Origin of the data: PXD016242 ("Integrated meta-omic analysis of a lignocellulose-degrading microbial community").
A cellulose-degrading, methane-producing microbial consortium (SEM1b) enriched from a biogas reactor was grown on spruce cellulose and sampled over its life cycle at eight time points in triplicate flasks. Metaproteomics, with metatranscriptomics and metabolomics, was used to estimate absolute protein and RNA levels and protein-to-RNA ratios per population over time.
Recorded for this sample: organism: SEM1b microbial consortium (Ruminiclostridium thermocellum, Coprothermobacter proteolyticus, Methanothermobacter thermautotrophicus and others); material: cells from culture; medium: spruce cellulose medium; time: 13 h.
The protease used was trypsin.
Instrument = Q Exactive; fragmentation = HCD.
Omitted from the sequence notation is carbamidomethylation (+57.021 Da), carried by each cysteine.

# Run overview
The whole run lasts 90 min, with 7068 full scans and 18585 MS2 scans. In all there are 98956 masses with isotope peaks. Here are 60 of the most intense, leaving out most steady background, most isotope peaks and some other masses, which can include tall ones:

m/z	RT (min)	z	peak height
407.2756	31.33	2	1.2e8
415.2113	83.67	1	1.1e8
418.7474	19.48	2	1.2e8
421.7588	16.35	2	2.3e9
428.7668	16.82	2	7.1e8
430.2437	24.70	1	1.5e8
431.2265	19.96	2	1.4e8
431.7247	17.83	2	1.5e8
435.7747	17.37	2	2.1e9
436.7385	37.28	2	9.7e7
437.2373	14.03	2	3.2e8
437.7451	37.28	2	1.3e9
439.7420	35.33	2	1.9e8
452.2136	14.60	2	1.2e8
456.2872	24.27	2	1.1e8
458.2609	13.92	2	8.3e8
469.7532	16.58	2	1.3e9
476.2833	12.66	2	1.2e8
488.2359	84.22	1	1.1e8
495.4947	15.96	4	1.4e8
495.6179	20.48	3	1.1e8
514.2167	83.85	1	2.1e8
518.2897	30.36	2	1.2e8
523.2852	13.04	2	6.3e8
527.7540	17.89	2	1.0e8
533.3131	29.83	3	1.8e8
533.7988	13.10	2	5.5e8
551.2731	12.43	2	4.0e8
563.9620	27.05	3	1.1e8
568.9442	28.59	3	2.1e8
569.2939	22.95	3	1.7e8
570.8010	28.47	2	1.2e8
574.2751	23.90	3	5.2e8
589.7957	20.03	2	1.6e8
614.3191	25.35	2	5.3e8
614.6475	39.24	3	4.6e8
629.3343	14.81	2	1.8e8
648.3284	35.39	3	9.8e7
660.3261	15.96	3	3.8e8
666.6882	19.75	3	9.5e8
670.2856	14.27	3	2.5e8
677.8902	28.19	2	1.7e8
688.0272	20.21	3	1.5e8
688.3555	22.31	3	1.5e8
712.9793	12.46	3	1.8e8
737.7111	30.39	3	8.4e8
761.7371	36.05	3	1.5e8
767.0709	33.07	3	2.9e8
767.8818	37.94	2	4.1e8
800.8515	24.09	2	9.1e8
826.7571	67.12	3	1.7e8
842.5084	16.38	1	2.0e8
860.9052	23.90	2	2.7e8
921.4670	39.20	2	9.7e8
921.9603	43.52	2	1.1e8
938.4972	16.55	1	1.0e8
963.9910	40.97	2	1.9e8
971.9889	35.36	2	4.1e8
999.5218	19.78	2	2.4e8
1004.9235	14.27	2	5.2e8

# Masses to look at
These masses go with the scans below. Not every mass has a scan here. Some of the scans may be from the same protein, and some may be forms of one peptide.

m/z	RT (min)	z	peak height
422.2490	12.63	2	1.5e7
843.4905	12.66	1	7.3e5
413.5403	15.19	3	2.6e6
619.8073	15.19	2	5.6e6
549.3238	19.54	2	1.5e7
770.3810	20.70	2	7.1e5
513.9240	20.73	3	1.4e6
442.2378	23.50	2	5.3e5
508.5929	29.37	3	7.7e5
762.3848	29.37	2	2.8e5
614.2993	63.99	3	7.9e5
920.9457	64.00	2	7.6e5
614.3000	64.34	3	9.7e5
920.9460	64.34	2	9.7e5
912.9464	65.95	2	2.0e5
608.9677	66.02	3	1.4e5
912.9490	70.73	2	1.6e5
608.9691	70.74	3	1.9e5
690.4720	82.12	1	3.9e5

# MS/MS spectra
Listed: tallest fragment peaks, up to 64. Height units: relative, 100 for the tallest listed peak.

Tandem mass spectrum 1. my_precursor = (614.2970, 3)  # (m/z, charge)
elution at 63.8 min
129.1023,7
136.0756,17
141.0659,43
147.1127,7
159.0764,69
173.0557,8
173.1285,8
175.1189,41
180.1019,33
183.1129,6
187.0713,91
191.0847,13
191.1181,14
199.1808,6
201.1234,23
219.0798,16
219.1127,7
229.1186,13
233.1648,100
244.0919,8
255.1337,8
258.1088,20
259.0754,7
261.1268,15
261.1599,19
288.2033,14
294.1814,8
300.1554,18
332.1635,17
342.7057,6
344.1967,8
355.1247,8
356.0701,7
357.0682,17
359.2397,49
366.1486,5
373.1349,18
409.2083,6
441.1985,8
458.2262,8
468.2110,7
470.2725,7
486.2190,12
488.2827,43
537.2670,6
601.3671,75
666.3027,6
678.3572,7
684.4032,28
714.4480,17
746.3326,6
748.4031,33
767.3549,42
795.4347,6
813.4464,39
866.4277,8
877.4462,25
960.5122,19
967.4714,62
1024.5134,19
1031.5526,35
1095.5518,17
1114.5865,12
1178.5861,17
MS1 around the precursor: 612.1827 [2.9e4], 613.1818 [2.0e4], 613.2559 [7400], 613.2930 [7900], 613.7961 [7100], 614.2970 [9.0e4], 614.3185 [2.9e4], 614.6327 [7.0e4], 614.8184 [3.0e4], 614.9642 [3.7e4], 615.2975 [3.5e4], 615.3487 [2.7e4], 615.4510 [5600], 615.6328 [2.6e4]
Assigned peaks: {"187.0713": "b2", "601.3671": "y5", "159.0764": "a2", "359.2397": "y3", "488.2827": "y4", "175.1189": "y1", "813.4464": "y7-CH4SO", "1031.5526": "y9-CH4SO", "748.4031": "y6", "684.4032": "y6-CH4SO", "877.4462": "y7", "201.1234": "internal DI-CO", "258.1088": "b3", "1024.5134": "y8", "960.5122": "y8-CH4SO", "373.1349": "b4", "300.1554": "internal ADI", "1095.5518": "y9", "332.1635": "internal IM(+15.99)A", "1178.5861": "y10-CH4SO", "219.0798": "internal M(+15.99)A", "261.1268": "internal IM(+15.99)", "288.2033": "y2", "191.1181": "internal AF-CO", "229.1186": "internal DI", "191.0847": "internal M(+15.99)A-CO", "486.2190": "b5", "355.1247": "b4-H2O", "458.2262": "a5", "470.2725": "y4-H2O", "219.1127": "internal AF", "468.2110": "b5-H2O", "746.3326": "b7", "366.1486": "internal M(+15.99)AF"}
Matches: {"GEADIIM(+15.99)AFEM(+15.99)LEALR": 0.99}
From: Indolepyruvate ferredoxin oxidoreductase subunit beta (Cthe_0614, A3DD20, Acetivibrio thermocellus)

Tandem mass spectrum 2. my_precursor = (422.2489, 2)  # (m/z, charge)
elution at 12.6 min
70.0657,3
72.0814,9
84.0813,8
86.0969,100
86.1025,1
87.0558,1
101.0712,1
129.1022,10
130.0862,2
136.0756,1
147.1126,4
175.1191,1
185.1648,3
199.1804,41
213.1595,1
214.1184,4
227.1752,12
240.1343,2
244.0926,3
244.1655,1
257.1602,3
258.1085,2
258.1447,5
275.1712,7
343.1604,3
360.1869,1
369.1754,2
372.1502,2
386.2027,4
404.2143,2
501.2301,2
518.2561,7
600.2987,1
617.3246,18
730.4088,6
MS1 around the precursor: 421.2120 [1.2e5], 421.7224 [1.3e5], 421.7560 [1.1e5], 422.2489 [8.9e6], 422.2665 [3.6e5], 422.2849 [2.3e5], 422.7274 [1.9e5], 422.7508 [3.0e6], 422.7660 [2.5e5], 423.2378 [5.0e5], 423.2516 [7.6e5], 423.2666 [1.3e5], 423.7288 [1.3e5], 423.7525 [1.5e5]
Assigned peaks: {"86.0969": "imm(L/I)", "199.1804": "a2", "617.3246": "y5", "227.1752": "b2", "129.1022": "y1-H2O", "72.0814": "imm(V)", "84.0813": "imm(K-NH3)", "518.2561": "y4", "275.1712": "y2", "730.4088": "y6", "258.1447": "y2-NH3", "147.1126": "y1", "214.1184": "internal VN", "386.2027": "y3-H2O", "343.1604": "internal VNE", "244.0926": "internal NE", "257.1602": "y2-H2O", "185.1648": "internal LV-CO", "372.1502": "internal NEQ", "404.2143": "y3", "130.0862": "y1-NH3", "501.2301": "y4-NH3", "258.1085": "internal EQ", "213.1595": "internal LV", "600.2987": "y5-NH3", "101.0712": "imm(Q)", "87.0558": "imm(N)"}
Matches: {"LLVNEQK": 0.90}
From: Indolepyruvate ferredoxin oxidoreductase subunit beta (Cthe_0614, A3DD20, Acetivibrio thermocellus)

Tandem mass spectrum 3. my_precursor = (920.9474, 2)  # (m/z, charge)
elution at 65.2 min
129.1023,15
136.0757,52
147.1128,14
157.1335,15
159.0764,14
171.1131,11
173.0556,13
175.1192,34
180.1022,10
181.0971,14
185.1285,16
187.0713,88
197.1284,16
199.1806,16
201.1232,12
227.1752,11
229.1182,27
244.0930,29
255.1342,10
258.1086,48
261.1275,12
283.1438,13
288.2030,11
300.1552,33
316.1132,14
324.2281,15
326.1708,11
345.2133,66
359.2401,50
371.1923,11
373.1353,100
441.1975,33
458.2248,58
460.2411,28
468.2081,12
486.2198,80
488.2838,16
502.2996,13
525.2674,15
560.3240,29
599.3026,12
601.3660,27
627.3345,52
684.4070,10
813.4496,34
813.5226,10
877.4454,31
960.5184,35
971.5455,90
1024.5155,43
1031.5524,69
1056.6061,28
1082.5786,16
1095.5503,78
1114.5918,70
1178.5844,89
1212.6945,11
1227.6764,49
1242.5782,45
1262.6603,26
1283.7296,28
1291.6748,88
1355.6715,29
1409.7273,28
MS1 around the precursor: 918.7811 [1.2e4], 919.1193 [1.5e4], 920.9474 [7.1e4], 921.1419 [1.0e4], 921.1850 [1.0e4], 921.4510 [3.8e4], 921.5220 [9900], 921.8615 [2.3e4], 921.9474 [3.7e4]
The same neutral mass as scan 1, at another charge. Recurring here: scan 1's y1, y2, y3, y4, y5, y7, y8 and y9.
Assigned peaks: {"373.1353": "b4", "1178.5844": "y10-CH4SO", "187.0713": "b2", "1291.6748": "y11-CH4SO", "486.2198": "b5", "1095.5503": "y9", "1031.5524": "y9-CH4SO", "458.2248": "a5", "359.2401": "y3", "258.1086": "b3", "1242.5782": "y10", "1024.5155": "y8", "960.5184": "y8-CH4SO", "175.1192": "y1", "813.4496": "y7-CH4SO", "300.1552": "internal ADI", "877.4454": "y7", "1355.6715": "y11", "601.3660": "y5", "488.2838": "y4", "159.0764": "a2", "316.1132": "internal EAD", "599.3026": "b6", "468.2081": "b5-H2O", "288.2030": "y2", "684.4070": "y6-CH4SO"}
Matches: {"GEADIIM(+15.99)AFEM(+15.99)LEALR": 0.99}
From: Indolepyruvate ferredoxin oxidoreductase subunit beta (Cthe_0614, A3DD20, Acetivibrio thermocellus)

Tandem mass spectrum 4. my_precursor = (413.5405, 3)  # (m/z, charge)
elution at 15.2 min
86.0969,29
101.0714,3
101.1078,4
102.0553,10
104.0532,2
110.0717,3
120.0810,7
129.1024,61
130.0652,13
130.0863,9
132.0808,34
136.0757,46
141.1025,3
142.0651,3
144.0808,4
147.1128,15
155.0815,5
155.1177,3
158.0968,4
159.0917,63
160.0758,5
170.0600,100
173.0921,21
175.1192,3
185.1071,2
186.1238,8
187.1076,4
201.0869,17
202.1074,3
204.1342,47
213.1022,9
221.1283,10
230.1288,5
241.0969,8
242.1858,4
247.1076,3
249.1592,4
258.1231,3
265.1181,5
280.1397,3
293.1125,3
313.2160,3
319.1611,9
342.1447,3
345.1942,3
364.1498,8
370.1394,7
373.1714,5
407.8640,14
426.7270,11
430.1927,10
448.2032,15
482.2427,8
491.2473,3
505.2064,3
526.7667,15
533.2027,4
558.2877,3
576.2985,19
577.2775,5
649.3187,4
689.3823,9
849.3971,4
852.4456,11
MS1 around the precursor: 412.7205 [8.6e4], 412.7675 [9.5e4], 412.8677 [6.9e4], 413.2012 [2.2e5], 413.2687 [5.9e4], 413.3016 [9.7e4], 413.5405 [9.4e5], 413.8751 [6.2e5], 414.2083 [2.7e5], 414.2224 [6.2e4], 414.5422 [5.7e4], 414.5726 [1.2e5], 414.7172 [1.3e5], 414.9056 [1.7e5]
Assigned peaks: {"159.0917": "imm(W)", "129.1024": "y1-H2O", "204.1342": "y2", "136.0757": "imm(Y)", "86.0969": "imm(L/I)", "173.0921": "internal AE-CO", "576.2985": "y5", "201.0869": "internal AE", "526.7667": "y9²⁺", "448.2032": "y4", "147.1128": "y1", "407.8640": "p-NH3³⁺", "852.4456": "y7", "426.7270": "y7²⁺", "102.0553": "imm(E)", "430.1927": "y4-H2O", "319.1611": "y3", "130.0863": "y1-NH3", "689.3823": "y6", "482.2427": "y8-H2O²⁺", "364.1498": "internal AEY", "186.1238": "y2-H2O", "265.1181": "internal EY-CO", "230.1288": "a2", "373.1714": "internal KED", "242.1858": "internal LK", "101.1078": "imm(K)", "187.1076": "y2-NH3", "558.2877": "y5-H2O", "280.1397": "y5-NH3²⁺", "491.2473": "y8²⁺", "293.1125": "internal EY", "258.1231": "b2", "345.1942": "y6²⁺"}
Matches: {"WAEYLKEDGK": 0.99}
From: Indolepyruvate ferredoxin oxidoreductase subunit beta (Cthe_0614, A3DD20, Acetivibrio thermocellus)

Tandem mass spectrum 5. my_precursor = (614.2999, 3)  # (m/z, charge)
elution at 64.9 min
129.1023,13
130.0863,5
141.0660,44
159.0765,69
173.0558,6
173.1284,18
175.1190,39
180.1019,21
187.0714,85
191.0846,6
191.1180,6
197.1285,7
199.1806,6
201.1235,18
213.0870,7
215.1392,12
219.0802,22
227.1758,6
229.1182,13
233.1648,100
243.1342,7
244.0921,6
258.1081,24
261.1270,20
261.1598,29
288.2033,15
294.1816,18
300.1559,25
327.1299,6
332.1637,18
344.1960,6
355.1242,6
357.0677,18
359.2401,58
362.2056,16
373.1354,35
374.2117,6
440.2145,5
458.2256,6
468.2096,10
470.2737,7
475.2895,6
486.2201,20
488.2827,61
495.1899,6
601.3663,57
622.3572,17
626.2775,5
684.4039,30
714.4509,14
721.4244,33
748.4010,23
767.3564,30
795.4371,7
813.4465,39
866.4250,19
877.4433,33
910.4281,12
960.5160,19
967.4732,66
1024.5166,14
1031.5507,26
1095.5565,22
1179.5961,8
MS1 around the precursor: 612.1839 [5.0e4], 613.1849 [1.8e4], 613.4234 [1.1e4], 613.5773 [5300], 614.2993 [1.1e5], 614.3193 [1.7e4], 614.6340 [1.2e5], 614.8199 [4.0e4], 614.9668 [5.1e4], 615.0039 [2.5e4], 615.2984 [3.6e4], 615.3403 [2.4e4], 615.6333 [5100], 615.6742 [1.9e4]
Same neutral mass as scan 3, at another charge and at about the same time. The peaks in common include that scan's y1, y2, y3, y4, y5, y7, y8 and y9.
Assigned peaks: {"187.0714": "b2", "159.0765": "a2", "488.2827": "y4", "359.2401": "y3", "601.3663": "y5", "175.1190": "y1", "813.4465": "y7-CH4SO", "373.1354": "b4", "877.4433": "y7", "684.4039": "y6-CH4SO", "1031.5507": "y9-CH4SO", "300.1559": "internal ADI", "258.1081": "b3", "748.4010": "y6", "1095.5565": "y9", "219.0802": "internal M(+15.99)A", "486.2201": "b5", "261.1270": "internal IM(+15.99)", "960.5160": "y8-CH4SO", "332.1637": "internal IM(+15.99)A", "201.1235": "internal DI-CO", "288.2033": "y2", "1024.5166": "y8", "229.1182": "internal DI", "215.1392": "internal LE-CO", "468.2096": "b5-H2O", "243.1342": "internal LE", "470.2737": "y4-H2O", "191.0846": "internal M(+15.99)A-CO", "355.1242": "b4-H2O", "458.2256": "a5", "374.2117": "internal IIM(+15.99)", "227.1758": "internal II", "495.1899": "internal M(+15.99)AFE", "199.1806": "internal II-CO"}
Matches: {"GEADIIM(+15.99)AFEM(+15.99)LEALR": 0.99}
From: Indolepyruvate ferredoxin oxidoreductase subunit beta (Cthe_0614, A3DD20, Acetivibrio thermocellus)

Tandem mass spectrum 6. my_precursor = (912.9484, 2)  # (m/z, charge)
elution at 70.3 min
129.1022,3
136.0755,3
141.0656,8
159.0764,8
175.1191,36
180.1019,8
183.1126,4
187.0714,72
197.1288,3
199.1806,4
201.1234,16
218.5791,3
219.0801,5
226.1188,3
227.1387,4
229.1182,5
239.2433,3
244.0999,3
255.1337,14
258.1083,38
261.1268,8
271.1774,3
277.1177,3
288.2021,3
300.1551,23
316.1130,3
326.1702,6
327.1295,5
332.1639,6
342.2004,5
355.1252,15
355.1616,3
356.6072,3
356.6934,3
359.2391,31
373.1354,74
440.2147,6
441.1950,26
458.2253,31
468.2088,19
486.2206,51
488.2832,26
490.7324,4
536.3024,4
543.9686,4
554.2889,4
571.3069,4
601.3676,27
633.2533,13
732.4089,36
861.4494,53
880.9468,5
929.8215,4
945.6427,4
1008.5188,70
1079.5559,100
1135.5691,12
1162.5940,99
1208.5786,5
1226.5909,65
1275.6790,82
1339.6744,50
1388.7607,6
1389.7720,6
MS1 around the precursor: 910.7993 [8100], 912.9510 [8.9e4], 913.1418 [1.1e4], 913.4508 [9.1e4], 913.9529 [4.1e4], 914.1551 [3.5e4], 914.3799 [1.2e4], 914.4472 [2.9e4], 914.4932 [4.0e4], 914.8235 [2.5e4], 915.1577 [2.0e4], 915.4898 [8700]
Against scan 1, the neutral mass is about 15.99 Da lighter. Recurring here: scan 1's b3, b4, b5, y1, y2, y3, y4 and y5. Shifted by that mass: scan 1's y6 to 732.4089, y7 to 861.4494, y8 to 1008.5188, y9 to 1079.5559.
Assigned peaks: {"1079.5559": "y9", "1162.5940": "y10-CH4SO", "1275.6790": "y11-CH4SO", "373.1354": "b4", "187.0714": "b2", "1008.5188": "y8", "1226.5909": "y10", "861.4494": "y7", "486.2206": "b5", "1339.6744": "y11", "258.1083": "b3", "732.4089": "y6", "175.1191": "y1", "458.2253": "a5", "359.2391": "y3", "601.3676": "y5", "488.2832": "y4", "300.1551": "internal ADI", "468.2088": "b5-H2O", "201.1234": "internal DI-CO", "355.1252": "b4-H2O", "261.1268": "internal IM(+15.99)", "159.0764": "a2", "332.1639": "internal IM(+15.99)A", "1389.7720": "y12-CH4SO isotope", "1388.7607": "y12-CH4SO", "880.9468": "p-CH4SO²⁺", "229.1182": "internal DI", "219.0801": "internal M(+15.99)A", "1208.5786": "y10-H2O", "342.2004": "internal DII", "288.2021": "y2", "316.1130": "internal EAD", "271.1774": "y2-NH3", "277.1177": "internal FE"}
Matches: {"GEADIIM(+15.99)AFEMLEALR": 0.99}
From: Indolepyruvate ferredoxin oxidoreductase subunit beta (Cthe_0614, A3DD20, Acetivibrio thermocellus)

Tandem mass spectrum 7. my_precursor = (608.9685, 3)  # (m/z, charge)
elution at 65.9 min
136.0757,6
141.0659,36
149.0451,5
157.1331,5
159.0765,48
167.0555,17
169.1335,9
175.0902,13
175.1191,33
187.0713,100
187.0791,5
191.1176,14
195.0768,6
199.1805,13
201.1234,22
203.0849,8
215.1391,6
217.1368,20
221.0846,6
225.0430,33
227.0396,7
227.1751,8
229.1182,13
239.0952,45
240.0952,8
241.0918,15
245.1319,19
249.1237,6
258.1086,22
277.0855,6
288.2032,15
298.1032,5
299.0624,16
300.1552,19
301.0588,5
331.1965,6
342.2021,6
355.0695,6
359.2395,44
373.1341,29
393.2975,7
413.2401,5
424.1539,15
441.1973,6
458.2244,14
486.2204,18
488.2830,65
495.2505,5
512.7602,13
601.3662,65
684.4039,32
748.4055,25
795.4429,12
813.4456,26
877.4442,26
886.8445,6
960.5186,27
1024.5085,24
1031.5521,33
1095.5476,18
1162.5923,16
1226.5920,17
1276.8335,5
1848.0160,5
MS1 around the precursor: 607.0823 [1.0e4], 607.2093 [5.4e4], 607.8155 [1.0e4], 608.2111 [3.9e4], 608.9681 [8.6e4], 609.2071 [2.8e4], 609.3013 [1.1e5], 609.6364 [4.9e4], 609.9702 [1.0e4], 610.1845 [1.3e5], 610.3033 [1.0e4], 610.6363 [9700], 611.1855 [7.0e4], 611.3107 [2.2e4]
Same neutral mass as scan 6, in a different charge state, but 4 min earlier. A modification may sit on another residue here, which would move the fragments between the two sites. The peaks in common include scan 6's b4, b5, y1, y2, y3, y4, y5 and y10.
Assigned peaks: {"187.0713": "b2", "601.3662": "y5", "488.2830": "y4", "159.0765": "a2", "359.2395": "y3", "175.1191": "y1", "1031.5521": "y9-CH4SO", "684.4039": "y6-CH4SO", "373.1341": "b4", "960.5186": "y8-CH4SO", "813.4456": "y7-CH4SO", "877.4442": "y7", "748.4055": "y6", "1024.5085": "y8", "201.1234": "internal DI-CO", "258.1086": "b3", "217.1368": "internal IM-CO", "300.1552": "internal ADI", "245.1319": "internal IM", "1095.5476": "y9", "486.2204": "b5", "1226.5920": "y10", "1162.5923": "y10-CH4SO", "288.2032": "y2", "424.1539": "internal FEM(+15.99)", "458.2244": "a5", "175.0902": "internal MA-CO", "229.1182": "internal DI", "512.7602": "y8²⁺", "199.1805": "internal II-CO", "203.0849": "internal MA", "227.1751": "internal II", "240.0952": "b3-H2O", "277.0855": "internal EM(+15.99)", "342.2021": "internal DII", "413.2401": "internal ADII"}
Matches: {"GEADIIMAFEM(+15.99)LEALR": 0.99}
From: Indolepyruvate ferredoxin oxidoreductase subunit beta (Cthe_0614, A3DD20, Acetivibrio thermocellus)

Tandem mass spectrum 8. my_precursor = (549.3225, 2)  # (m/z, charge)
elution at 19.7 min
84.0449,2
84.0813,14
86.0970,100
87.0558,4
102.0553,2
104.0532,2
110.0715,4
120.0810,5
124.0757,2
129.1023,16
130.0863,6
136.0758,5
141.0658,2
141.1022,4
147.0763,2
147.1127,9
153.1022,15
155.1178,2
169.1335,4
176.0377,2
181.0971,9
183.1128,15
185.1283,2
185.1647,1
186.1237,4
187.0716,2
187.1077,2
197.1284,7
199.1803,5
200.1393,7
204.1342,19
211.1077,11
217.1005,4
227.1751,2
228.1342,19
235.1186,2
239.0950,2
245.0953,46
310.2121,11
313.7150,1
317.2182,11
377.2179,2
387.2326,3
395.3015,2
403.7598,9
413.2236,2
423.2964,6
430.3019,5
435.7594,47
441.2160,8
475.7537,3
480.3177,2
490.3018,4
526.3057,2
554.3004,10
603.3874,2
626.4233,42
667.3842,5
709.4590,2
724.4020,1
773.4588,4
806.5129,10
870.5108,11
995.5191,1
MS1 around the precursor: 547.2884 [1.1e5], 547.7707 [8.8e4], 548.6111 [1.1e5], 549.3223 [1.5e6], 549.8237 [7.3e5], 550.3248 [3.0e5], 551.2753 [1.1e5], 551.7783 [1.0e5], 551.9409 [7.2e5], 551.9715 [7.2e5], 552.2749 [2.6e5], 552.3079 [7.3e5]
Assigned peaks: {"86.0970": "imm(L/I)", "435.7594": "y8²⁺", "245.0953": "internal PM(+15.99)", "626.4233": "y6", "228.1342": "b2", "204.1342": "y2", "129.1023": "y1-H2O", "84.0813": "imm(K-NH3)", "870.5108": "y8", "211.1077": "b2-NH3", "310.2121": "internal PVI", "317.2182": "y3", "806.5129": "y8-CH4SO", "554.3004": "internal PM(+15.99)PVI", "403.7598": "y8-CH4SO²⁺", "147.1127": "y1", "441.2160": "internal PM(+15.99)PV", "197.1284": "internal PV", "200.1393": "a2", "130.0863": "y1-NH3", "423.2964": "internal PVII", "430.3019": "y4", "667.3842": "internal PM(+15.99)PVII", "199.1803": "internal II-CO", "186.1237": "y2-H2O", "217.1005": "internal PM(+15.99)-CO", "169.1335": "internal PV-CO", "773.4588": "y7", "87.0558": "imm(N)", "387.2326": "y7²⁺", "227.1751": "internal II", "187.1077": "y2-NH3", "709.4590": "y7-CH4SO", "104.0532": "imm(M)", "480.3177": "internal PVIIG", "313.7150": "y6²⁺"}
Matches: {"INPM(+15.99)PVIIGK": 0.99}
From: Indolepyruvate ferredoxin oxidoreductase subunit beta (Cthe_0614, A3DD20, Acetivibrio thermocellus)

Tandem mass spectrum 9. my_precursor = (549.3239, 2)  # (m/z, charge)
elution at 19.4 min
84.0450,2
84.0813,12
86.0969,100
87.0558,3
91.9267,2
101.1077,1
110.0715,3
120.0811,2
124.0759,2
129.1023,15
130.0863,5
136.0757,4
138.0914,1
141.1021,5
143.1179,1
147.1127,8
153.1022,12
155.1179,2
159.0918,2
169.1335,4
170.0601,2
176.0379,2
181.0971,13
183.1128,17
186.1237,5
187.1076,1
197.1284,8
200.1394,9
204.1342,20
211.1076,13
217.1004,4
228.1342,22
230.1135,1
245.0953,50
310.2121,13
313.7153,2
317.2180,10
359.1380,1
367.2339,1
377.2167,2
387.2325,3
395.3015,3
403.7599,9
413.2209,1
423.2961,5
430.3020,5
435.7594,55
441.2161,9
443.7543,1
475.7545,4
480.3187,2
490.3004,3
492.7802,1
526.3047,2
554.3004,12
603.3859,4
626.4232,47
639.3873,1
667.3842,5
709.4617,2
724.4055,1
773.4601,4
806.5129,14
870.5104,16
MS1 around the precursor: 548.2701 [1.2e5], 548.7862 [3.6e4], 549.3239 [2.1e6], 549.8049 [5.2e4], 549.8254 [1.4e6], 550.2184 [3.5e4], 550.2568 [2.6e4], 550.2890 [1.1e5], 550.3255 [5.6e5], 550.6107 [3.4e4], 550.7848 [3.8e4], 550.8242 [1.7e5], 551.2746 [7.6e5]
The same precursor as scan 8 and at about the same time. The peaks in common include scan 8's y3, y4, y6, y6²⁺, y7, y7²⁺, y8 and y8²⁺.
Assigned peaks: {"86.0969": "imm(L/I)", "435.7594": "y8²⁺", "245.0953": "internal PM(+15.99)", "626.4232": "y6", "228.1342": "b2", "204.1342": "y2", "870.5104": "y8", "129.1023": "y1-H2O", "806.5129": "y8-CH4SO", "310.2121": "internal PVI", "211.1076": "b2-NH3", "84.0813": "imm(K-NH3)", "554.3004": "internal PM(+15.99)PVI", "317.2180": "y3", "403.7599": "y8-CH4SO²⁺", "441.2161": "internal PM(+15.99)PV", "200.1394": "a2", "147.1127": "y1", "197.1284": "internal PV", "186.1237": "y2-H2O", "130.0863": "y1-NH3", "423.2961": "internal PVII", "430.3020": "y4", "667.3842": "internal PM(+15.99)PVII", "217.1004": "internal PM(+15.99)-CO", "773.4601": "y7", "169.1335": "internal PV-CO", "387.2325": "y7²⁺", "87.0558": "imm(N)", "313.7153": "y6²⁺", "709.4617": "y7-CH4SO", "480.3187": "internal PVIIG", "492.7802": "y9²⁺", "359.1380": "internal NPM(+15.99)", "187.1076": "y2-NH3", "101.1077": "imm(K)"}
Matches: {"INPM(+15.99)PVIIGK": 0.99}
From: Indolepyruvate ferredoxin oxidoreductase subunit beta (Cthe_0614, A3DD20, Acetivibrio thermocellus)

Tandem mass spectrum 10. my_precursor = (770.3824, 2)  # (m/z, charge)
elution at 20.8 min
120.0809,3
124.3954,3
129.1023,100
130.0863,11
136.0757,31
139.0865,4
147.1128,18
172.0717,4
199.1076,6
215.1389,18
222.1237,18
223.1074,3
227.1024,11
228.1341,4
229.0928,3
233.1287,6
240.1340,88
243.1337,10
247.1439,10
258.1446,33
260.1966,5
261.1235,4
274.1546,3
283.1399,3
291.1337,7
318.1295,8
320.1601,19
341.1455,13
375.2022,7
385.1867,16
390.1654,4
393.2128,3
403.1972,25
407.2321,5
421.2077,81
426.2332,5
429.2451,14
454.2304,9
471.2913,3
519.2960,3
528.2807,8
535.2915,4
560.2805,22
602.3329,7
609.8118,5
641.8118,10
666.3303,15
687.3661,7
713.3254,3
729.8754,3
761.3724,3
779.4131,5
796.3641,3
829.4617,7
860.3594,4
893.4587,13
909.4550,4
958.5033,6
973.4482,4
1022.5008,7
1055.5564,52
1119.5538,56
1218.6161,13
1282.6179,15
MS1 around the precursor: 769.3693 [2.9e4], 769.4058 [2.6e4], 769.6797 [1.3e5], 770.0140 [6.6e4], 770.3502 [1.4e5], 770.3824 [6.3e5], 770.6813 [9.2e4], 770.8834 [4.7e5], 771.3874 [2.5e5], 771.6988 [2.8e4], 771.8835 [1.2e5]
Assigned peaks: {"129.1023": "y1-H2O", "240.1340": "b2-H2O", "421.2077": "b3", "1119.5538": "y9", "1055.5564": "y9-CH4SO", "258.1446": "b2", "136.0757": "imm(Y)", "403.1972": "b3-H2O", "560.2805": "y9²⁺", "147.1128": "y1", "666.3303": "y5", "1282.6179": "y10", "341.1455": "internal PEN", "893.4587": "y7", "1218.6161": "y10-CH4SO", "227.1024": "internal PE", "130.0863": "y1-NH3", "641.8118": "y10²⁺", "454.2304": "internal PENI", "528.2807": "y9-CH4SO²⁺", "829.4617": "y7-CH4SO", "602.3329": "y5-CH4SO", "1022.5008": "y8", "199.1076": "internal PE-CO", "233.1287": "internal YP-CO", "958.5033": "y8-CH4SO", "260.1966": "y2", "609.8118": "y10-CH4SO²⁺", "407.2321": "y3", "779.4131": "y6", "228.1341": "internal NI", "261.1235": "internal YP", "535.2915": "y4", "390.1654": "internal YPE", "713.3254": "internal PENIMQ", "761.3724": "p-H2O²⁺", "471.2913": "y4-CH4SO", "393.2128": "a3"}
Matches: {"EKYPENIMQM(+15.99)LK": 0.95, "EKYPENIM(+15.99)QMLK": 0.05}
From: Indolepyruvate ferredoxin oxidoreductase subunit beta (Cthe_0614, A3DD20, Acetivibrio thermocellus)

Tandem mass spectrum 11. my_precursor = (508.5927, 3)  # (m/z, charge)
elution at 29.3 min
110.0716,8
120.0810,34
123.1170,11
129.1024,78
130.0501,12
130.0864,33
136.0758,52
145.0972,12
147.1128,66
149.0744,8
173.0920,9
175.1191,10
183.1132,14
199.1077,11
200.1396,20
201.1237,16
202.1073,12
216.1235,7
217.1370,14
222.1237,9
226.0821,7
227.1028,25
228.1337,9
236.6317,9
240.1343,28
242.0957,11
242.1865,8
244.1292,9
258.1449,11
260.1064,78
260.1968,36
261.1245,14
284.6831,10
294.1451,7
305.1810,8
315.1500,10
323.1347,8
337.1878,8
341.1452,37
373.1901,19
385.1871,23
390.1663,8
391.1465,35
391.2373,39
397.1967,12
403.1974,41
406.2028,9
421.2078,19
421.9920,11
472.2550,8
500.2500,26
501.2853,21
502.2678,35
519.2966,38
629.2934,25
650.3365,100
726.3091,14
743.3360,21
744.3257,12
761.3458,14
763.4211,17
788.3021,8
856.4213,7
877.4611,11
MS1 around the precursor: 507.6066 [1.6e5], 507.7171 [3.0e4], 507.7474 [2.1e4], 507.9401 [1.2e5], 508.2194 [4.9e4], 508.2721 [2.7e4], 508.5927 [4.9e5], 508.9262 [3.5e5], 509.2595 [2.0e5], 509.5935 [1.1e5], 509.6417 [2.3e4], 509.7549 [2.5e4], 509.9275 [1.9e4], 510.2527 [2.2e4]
Compared with scan 10, the neutral mass is about 15.99 Da lighter. The peaks in common include that scan's b2, b3, y1 and y2. Shifted by that mass: that scan's y3 to 391.2373, y4 to 519.2966, y5 to 650.3365, y6 to 763.4211, y7 to 877.4611.
Assigned peaks: {"650.3365": "y5", "129.1024": "y1-H2O", "260.1064": "internal MQ", "147.1128": "y1", "136.0758": "imm(Y)", "403.1974": "b3-H2O", "391.2373": "y3", "519.2966": "y4", "341.1452": "internal PEN", "260.1968": "y2", "391.1465": "internal MQM", "502.2678": "y4-NH3", "130.0864": "y1-NH3", "240.1343": "b2-H2O", "500.2500": "b4-H2O", "629.2934": "b5-H2O", "227.1028": "internal PE", "743.3360": "b6-H2O", "501.2853": "y4-H2O", "200.1396": "internal NI-CO", "421.2078": "b3", "373.1901": "internal IMQ", "763.4211": "y6", "761.3458": "b6", "261.1245": "internal YP", "744.3257": "b6-NH3", "877.4611": "y7", "199.1077": "internal PE-CO", "258.1449": "b2", "315.1500": "b5-H2O²⁺", "228.1337": "internal NI", "242.1865": "y2-H2O", "390.1663": "internal YPE", "323.1347": "internal PEN-H2O", "856.4213": "b7-H2O"}
Matches: {"EKYPENIMQMLK": 0.99}
From: Indolepyruvate ferredoxin oxidoreductase subunit beta (Cthe_0614, A3DD20, Acetivibrio thermocellus)

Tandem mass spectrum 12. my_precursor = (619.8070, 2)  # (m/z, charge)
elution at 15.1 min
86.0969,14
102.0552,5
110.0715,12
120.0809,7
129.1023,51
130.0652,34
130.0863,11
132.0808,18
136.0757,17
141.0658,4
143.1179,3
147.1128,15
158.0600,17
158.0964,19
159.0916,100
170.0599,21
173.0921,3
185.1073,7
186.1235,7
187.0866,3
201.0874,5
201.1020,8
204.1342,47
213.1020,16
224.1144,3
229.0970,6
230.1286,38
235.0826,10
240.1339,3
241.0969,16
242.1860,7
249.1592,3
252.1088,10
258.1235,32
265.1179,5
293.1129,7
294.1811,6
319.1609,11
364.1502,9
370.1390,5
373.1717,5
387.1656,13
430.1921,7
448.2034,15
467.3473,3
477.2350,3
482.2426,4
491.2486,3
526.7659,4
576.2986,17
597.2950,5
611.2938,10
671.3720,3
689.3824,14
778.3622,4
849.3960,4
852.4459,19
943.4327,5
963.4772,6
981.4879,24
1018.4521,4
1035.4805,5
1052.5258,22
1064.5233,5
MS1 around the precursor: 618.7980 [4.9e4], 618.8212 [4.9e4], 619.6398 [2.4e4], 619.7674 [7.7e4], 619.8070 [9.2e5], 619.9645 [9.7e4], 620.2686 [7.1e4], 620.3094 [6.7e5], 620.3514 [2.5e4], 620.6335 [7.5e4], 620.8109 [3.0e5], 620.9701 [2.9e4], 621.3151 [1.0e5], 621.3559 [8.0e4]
Same neutral mass as scan 4, in a different charge state and at about the same time. Recurring here: scan 4's y2, y3, y4, y5, y6, y7, y8²⁺ and y9²⁺.
Assigned peaks: {"159.0916": "imm(W)", "129.1023": "y1-H2O", "204.1342": "y2", "230.1286": "a2", "258.1235": "b2", "981.4879": "y8", "1052.5258": "y9", "852.4459": "y7", "576.2986": "y5", "136.0757": "imm(Y)", "147.1128": "y1", "448.2034": "y4", "689.3824": "y6", "86.0969": "imm(L/I)", "387.1656": "b3", "319.1609": "y3", "130.0863": "y1-NH3", "611.2938": "p-NH3²⁺", "364.1502": "internal AEY", "186.1235": "y2-H2O", "242.1860": "internal LK", "293.1129": "internal EY", "430.1921": "y4-H2O", "963.4772": "y8-H2O", "102.0552": "imm(E)", "201.0874": "internal AE", "373.1717": "internal KED", "265.1179": "internal EY-CO", "1035.4805": "b8", "526.7659": "y9²⁺", "482.2426": "y8-H2O²⁺", "1018.4521": "b8-NH3", "173.0921": "internal AE-CO", "491.2486": "y8²⁺", "671.3720": "y6-H2O", "477.2350": "internal AEYL"}
Matches: {"WAEYLKEDGK": 0.99}
From: Indolepyruvate ferredoxin oxidoreductase subunit beta (Cthe_0614, A3DD20, Acetivibrio thermocellus)

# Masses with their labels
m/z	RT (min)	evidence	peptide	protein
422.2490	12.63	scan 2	LLVNEQK	Indolepyruvate ferredoxin oxidoreductase subunit beta (A3DD20)
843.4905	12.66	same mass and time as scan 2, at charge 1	LLVNEQK	Indolepyruvate ferredoxin oxidoreductase subunit beta (A3DD20)
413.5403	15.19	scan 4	WAEYLKEDGK	Indolepyruvate ferredoxin oxidoreductase subunit beta (A3DD20)
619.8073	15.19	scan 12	WAEYLKEDGK	Indolepyruvate ferredoxin oxidoreductase subunit beta (A3DD20)
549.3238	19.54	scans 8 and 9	INPM(+15.99)PVIIGK	Indolepyruvate ferredoxin oxidoreductase subunit beta (A3DD20)
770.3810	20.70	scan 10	EKYPENIMQM(+15.99)LK (site uncertain)	Indolepyruvate ferredoxin oxidoreductase subunit beta (A3DD20)
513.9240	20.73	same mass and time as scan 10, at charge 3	EKYPENIMQM(+15.99)LK (site uncertain)	Indolepyruvate ferredoxin oxidoreductase subunit beta (A3DD20)
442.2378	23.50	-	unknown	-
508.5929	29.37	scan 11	EKYPENIMQMLK	Indolepyruvate ferredoxin oxidoreductase subunit beta (A3DD20)
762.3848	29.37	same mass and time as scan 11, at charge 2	EKYPENIMQMLK	Indolepyruvate ferredoxin oxidoreductase subunit beta (A3DD20)
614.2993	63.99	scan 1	GEADIIM(+15.99)AFEM(+15.99)LEALR	Indolepyruvate ferredoxin oxidoreductase subunit beta (A3DD20)
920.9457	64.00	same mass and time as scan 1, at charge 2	GEADIIM(+15.99)AFEM(+15.99)LEALR	Indolepyruvate ferredoxin oxidoreductase subunit beta (A3DD20)
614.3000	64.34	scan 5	GEADIIM(+15.99)AFEM(+15.99)LEALR	Indolepyruvate ferredoxin oxidoreductase subunit beta (A3DD20)
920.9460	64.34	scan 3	GEADIIM(+15.99)AFEM(+15.99)LEALR	Indolepyruvate ferredoxin oxidoreductase subunit beta (A3DD20)
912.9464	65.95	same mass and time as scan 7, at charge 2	GEADIIMAFEM(+15.99)LEALR	Indolepyruvate ferredoxin oxidoreductase subunit beta (A3DD20)
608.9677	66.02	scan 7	GEADIIMAFEM(+15.99)LEALR	Indolepyruvate ferredoxin oxidoreductase subunit beta (A3DD20)
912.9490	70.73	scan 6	GEADIIM(+15.99)AFEMLEALR	Indolepyruvate ferredoxin oxidoreductase subunit beta (A3DD20)
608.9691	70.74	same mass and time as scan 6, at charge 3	GEADIIM(+15.99)AFEMLEALR	Indolepyruvate ferredoxin oxidoreductase subunit beta (A3DD20)
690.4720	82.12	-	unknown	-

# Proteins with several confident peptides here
- Scans 1, 2, 3, 4, 5, 6, 7, 8, 9, 10, 11 and 12: 5 peptides of Indolepyruvate ferredoxin oxidoreductase subunit beta (Cthe_0614, A3DD20, Acetivibrio thermocellus). These scans cover residues 67-121 of its 191 residues.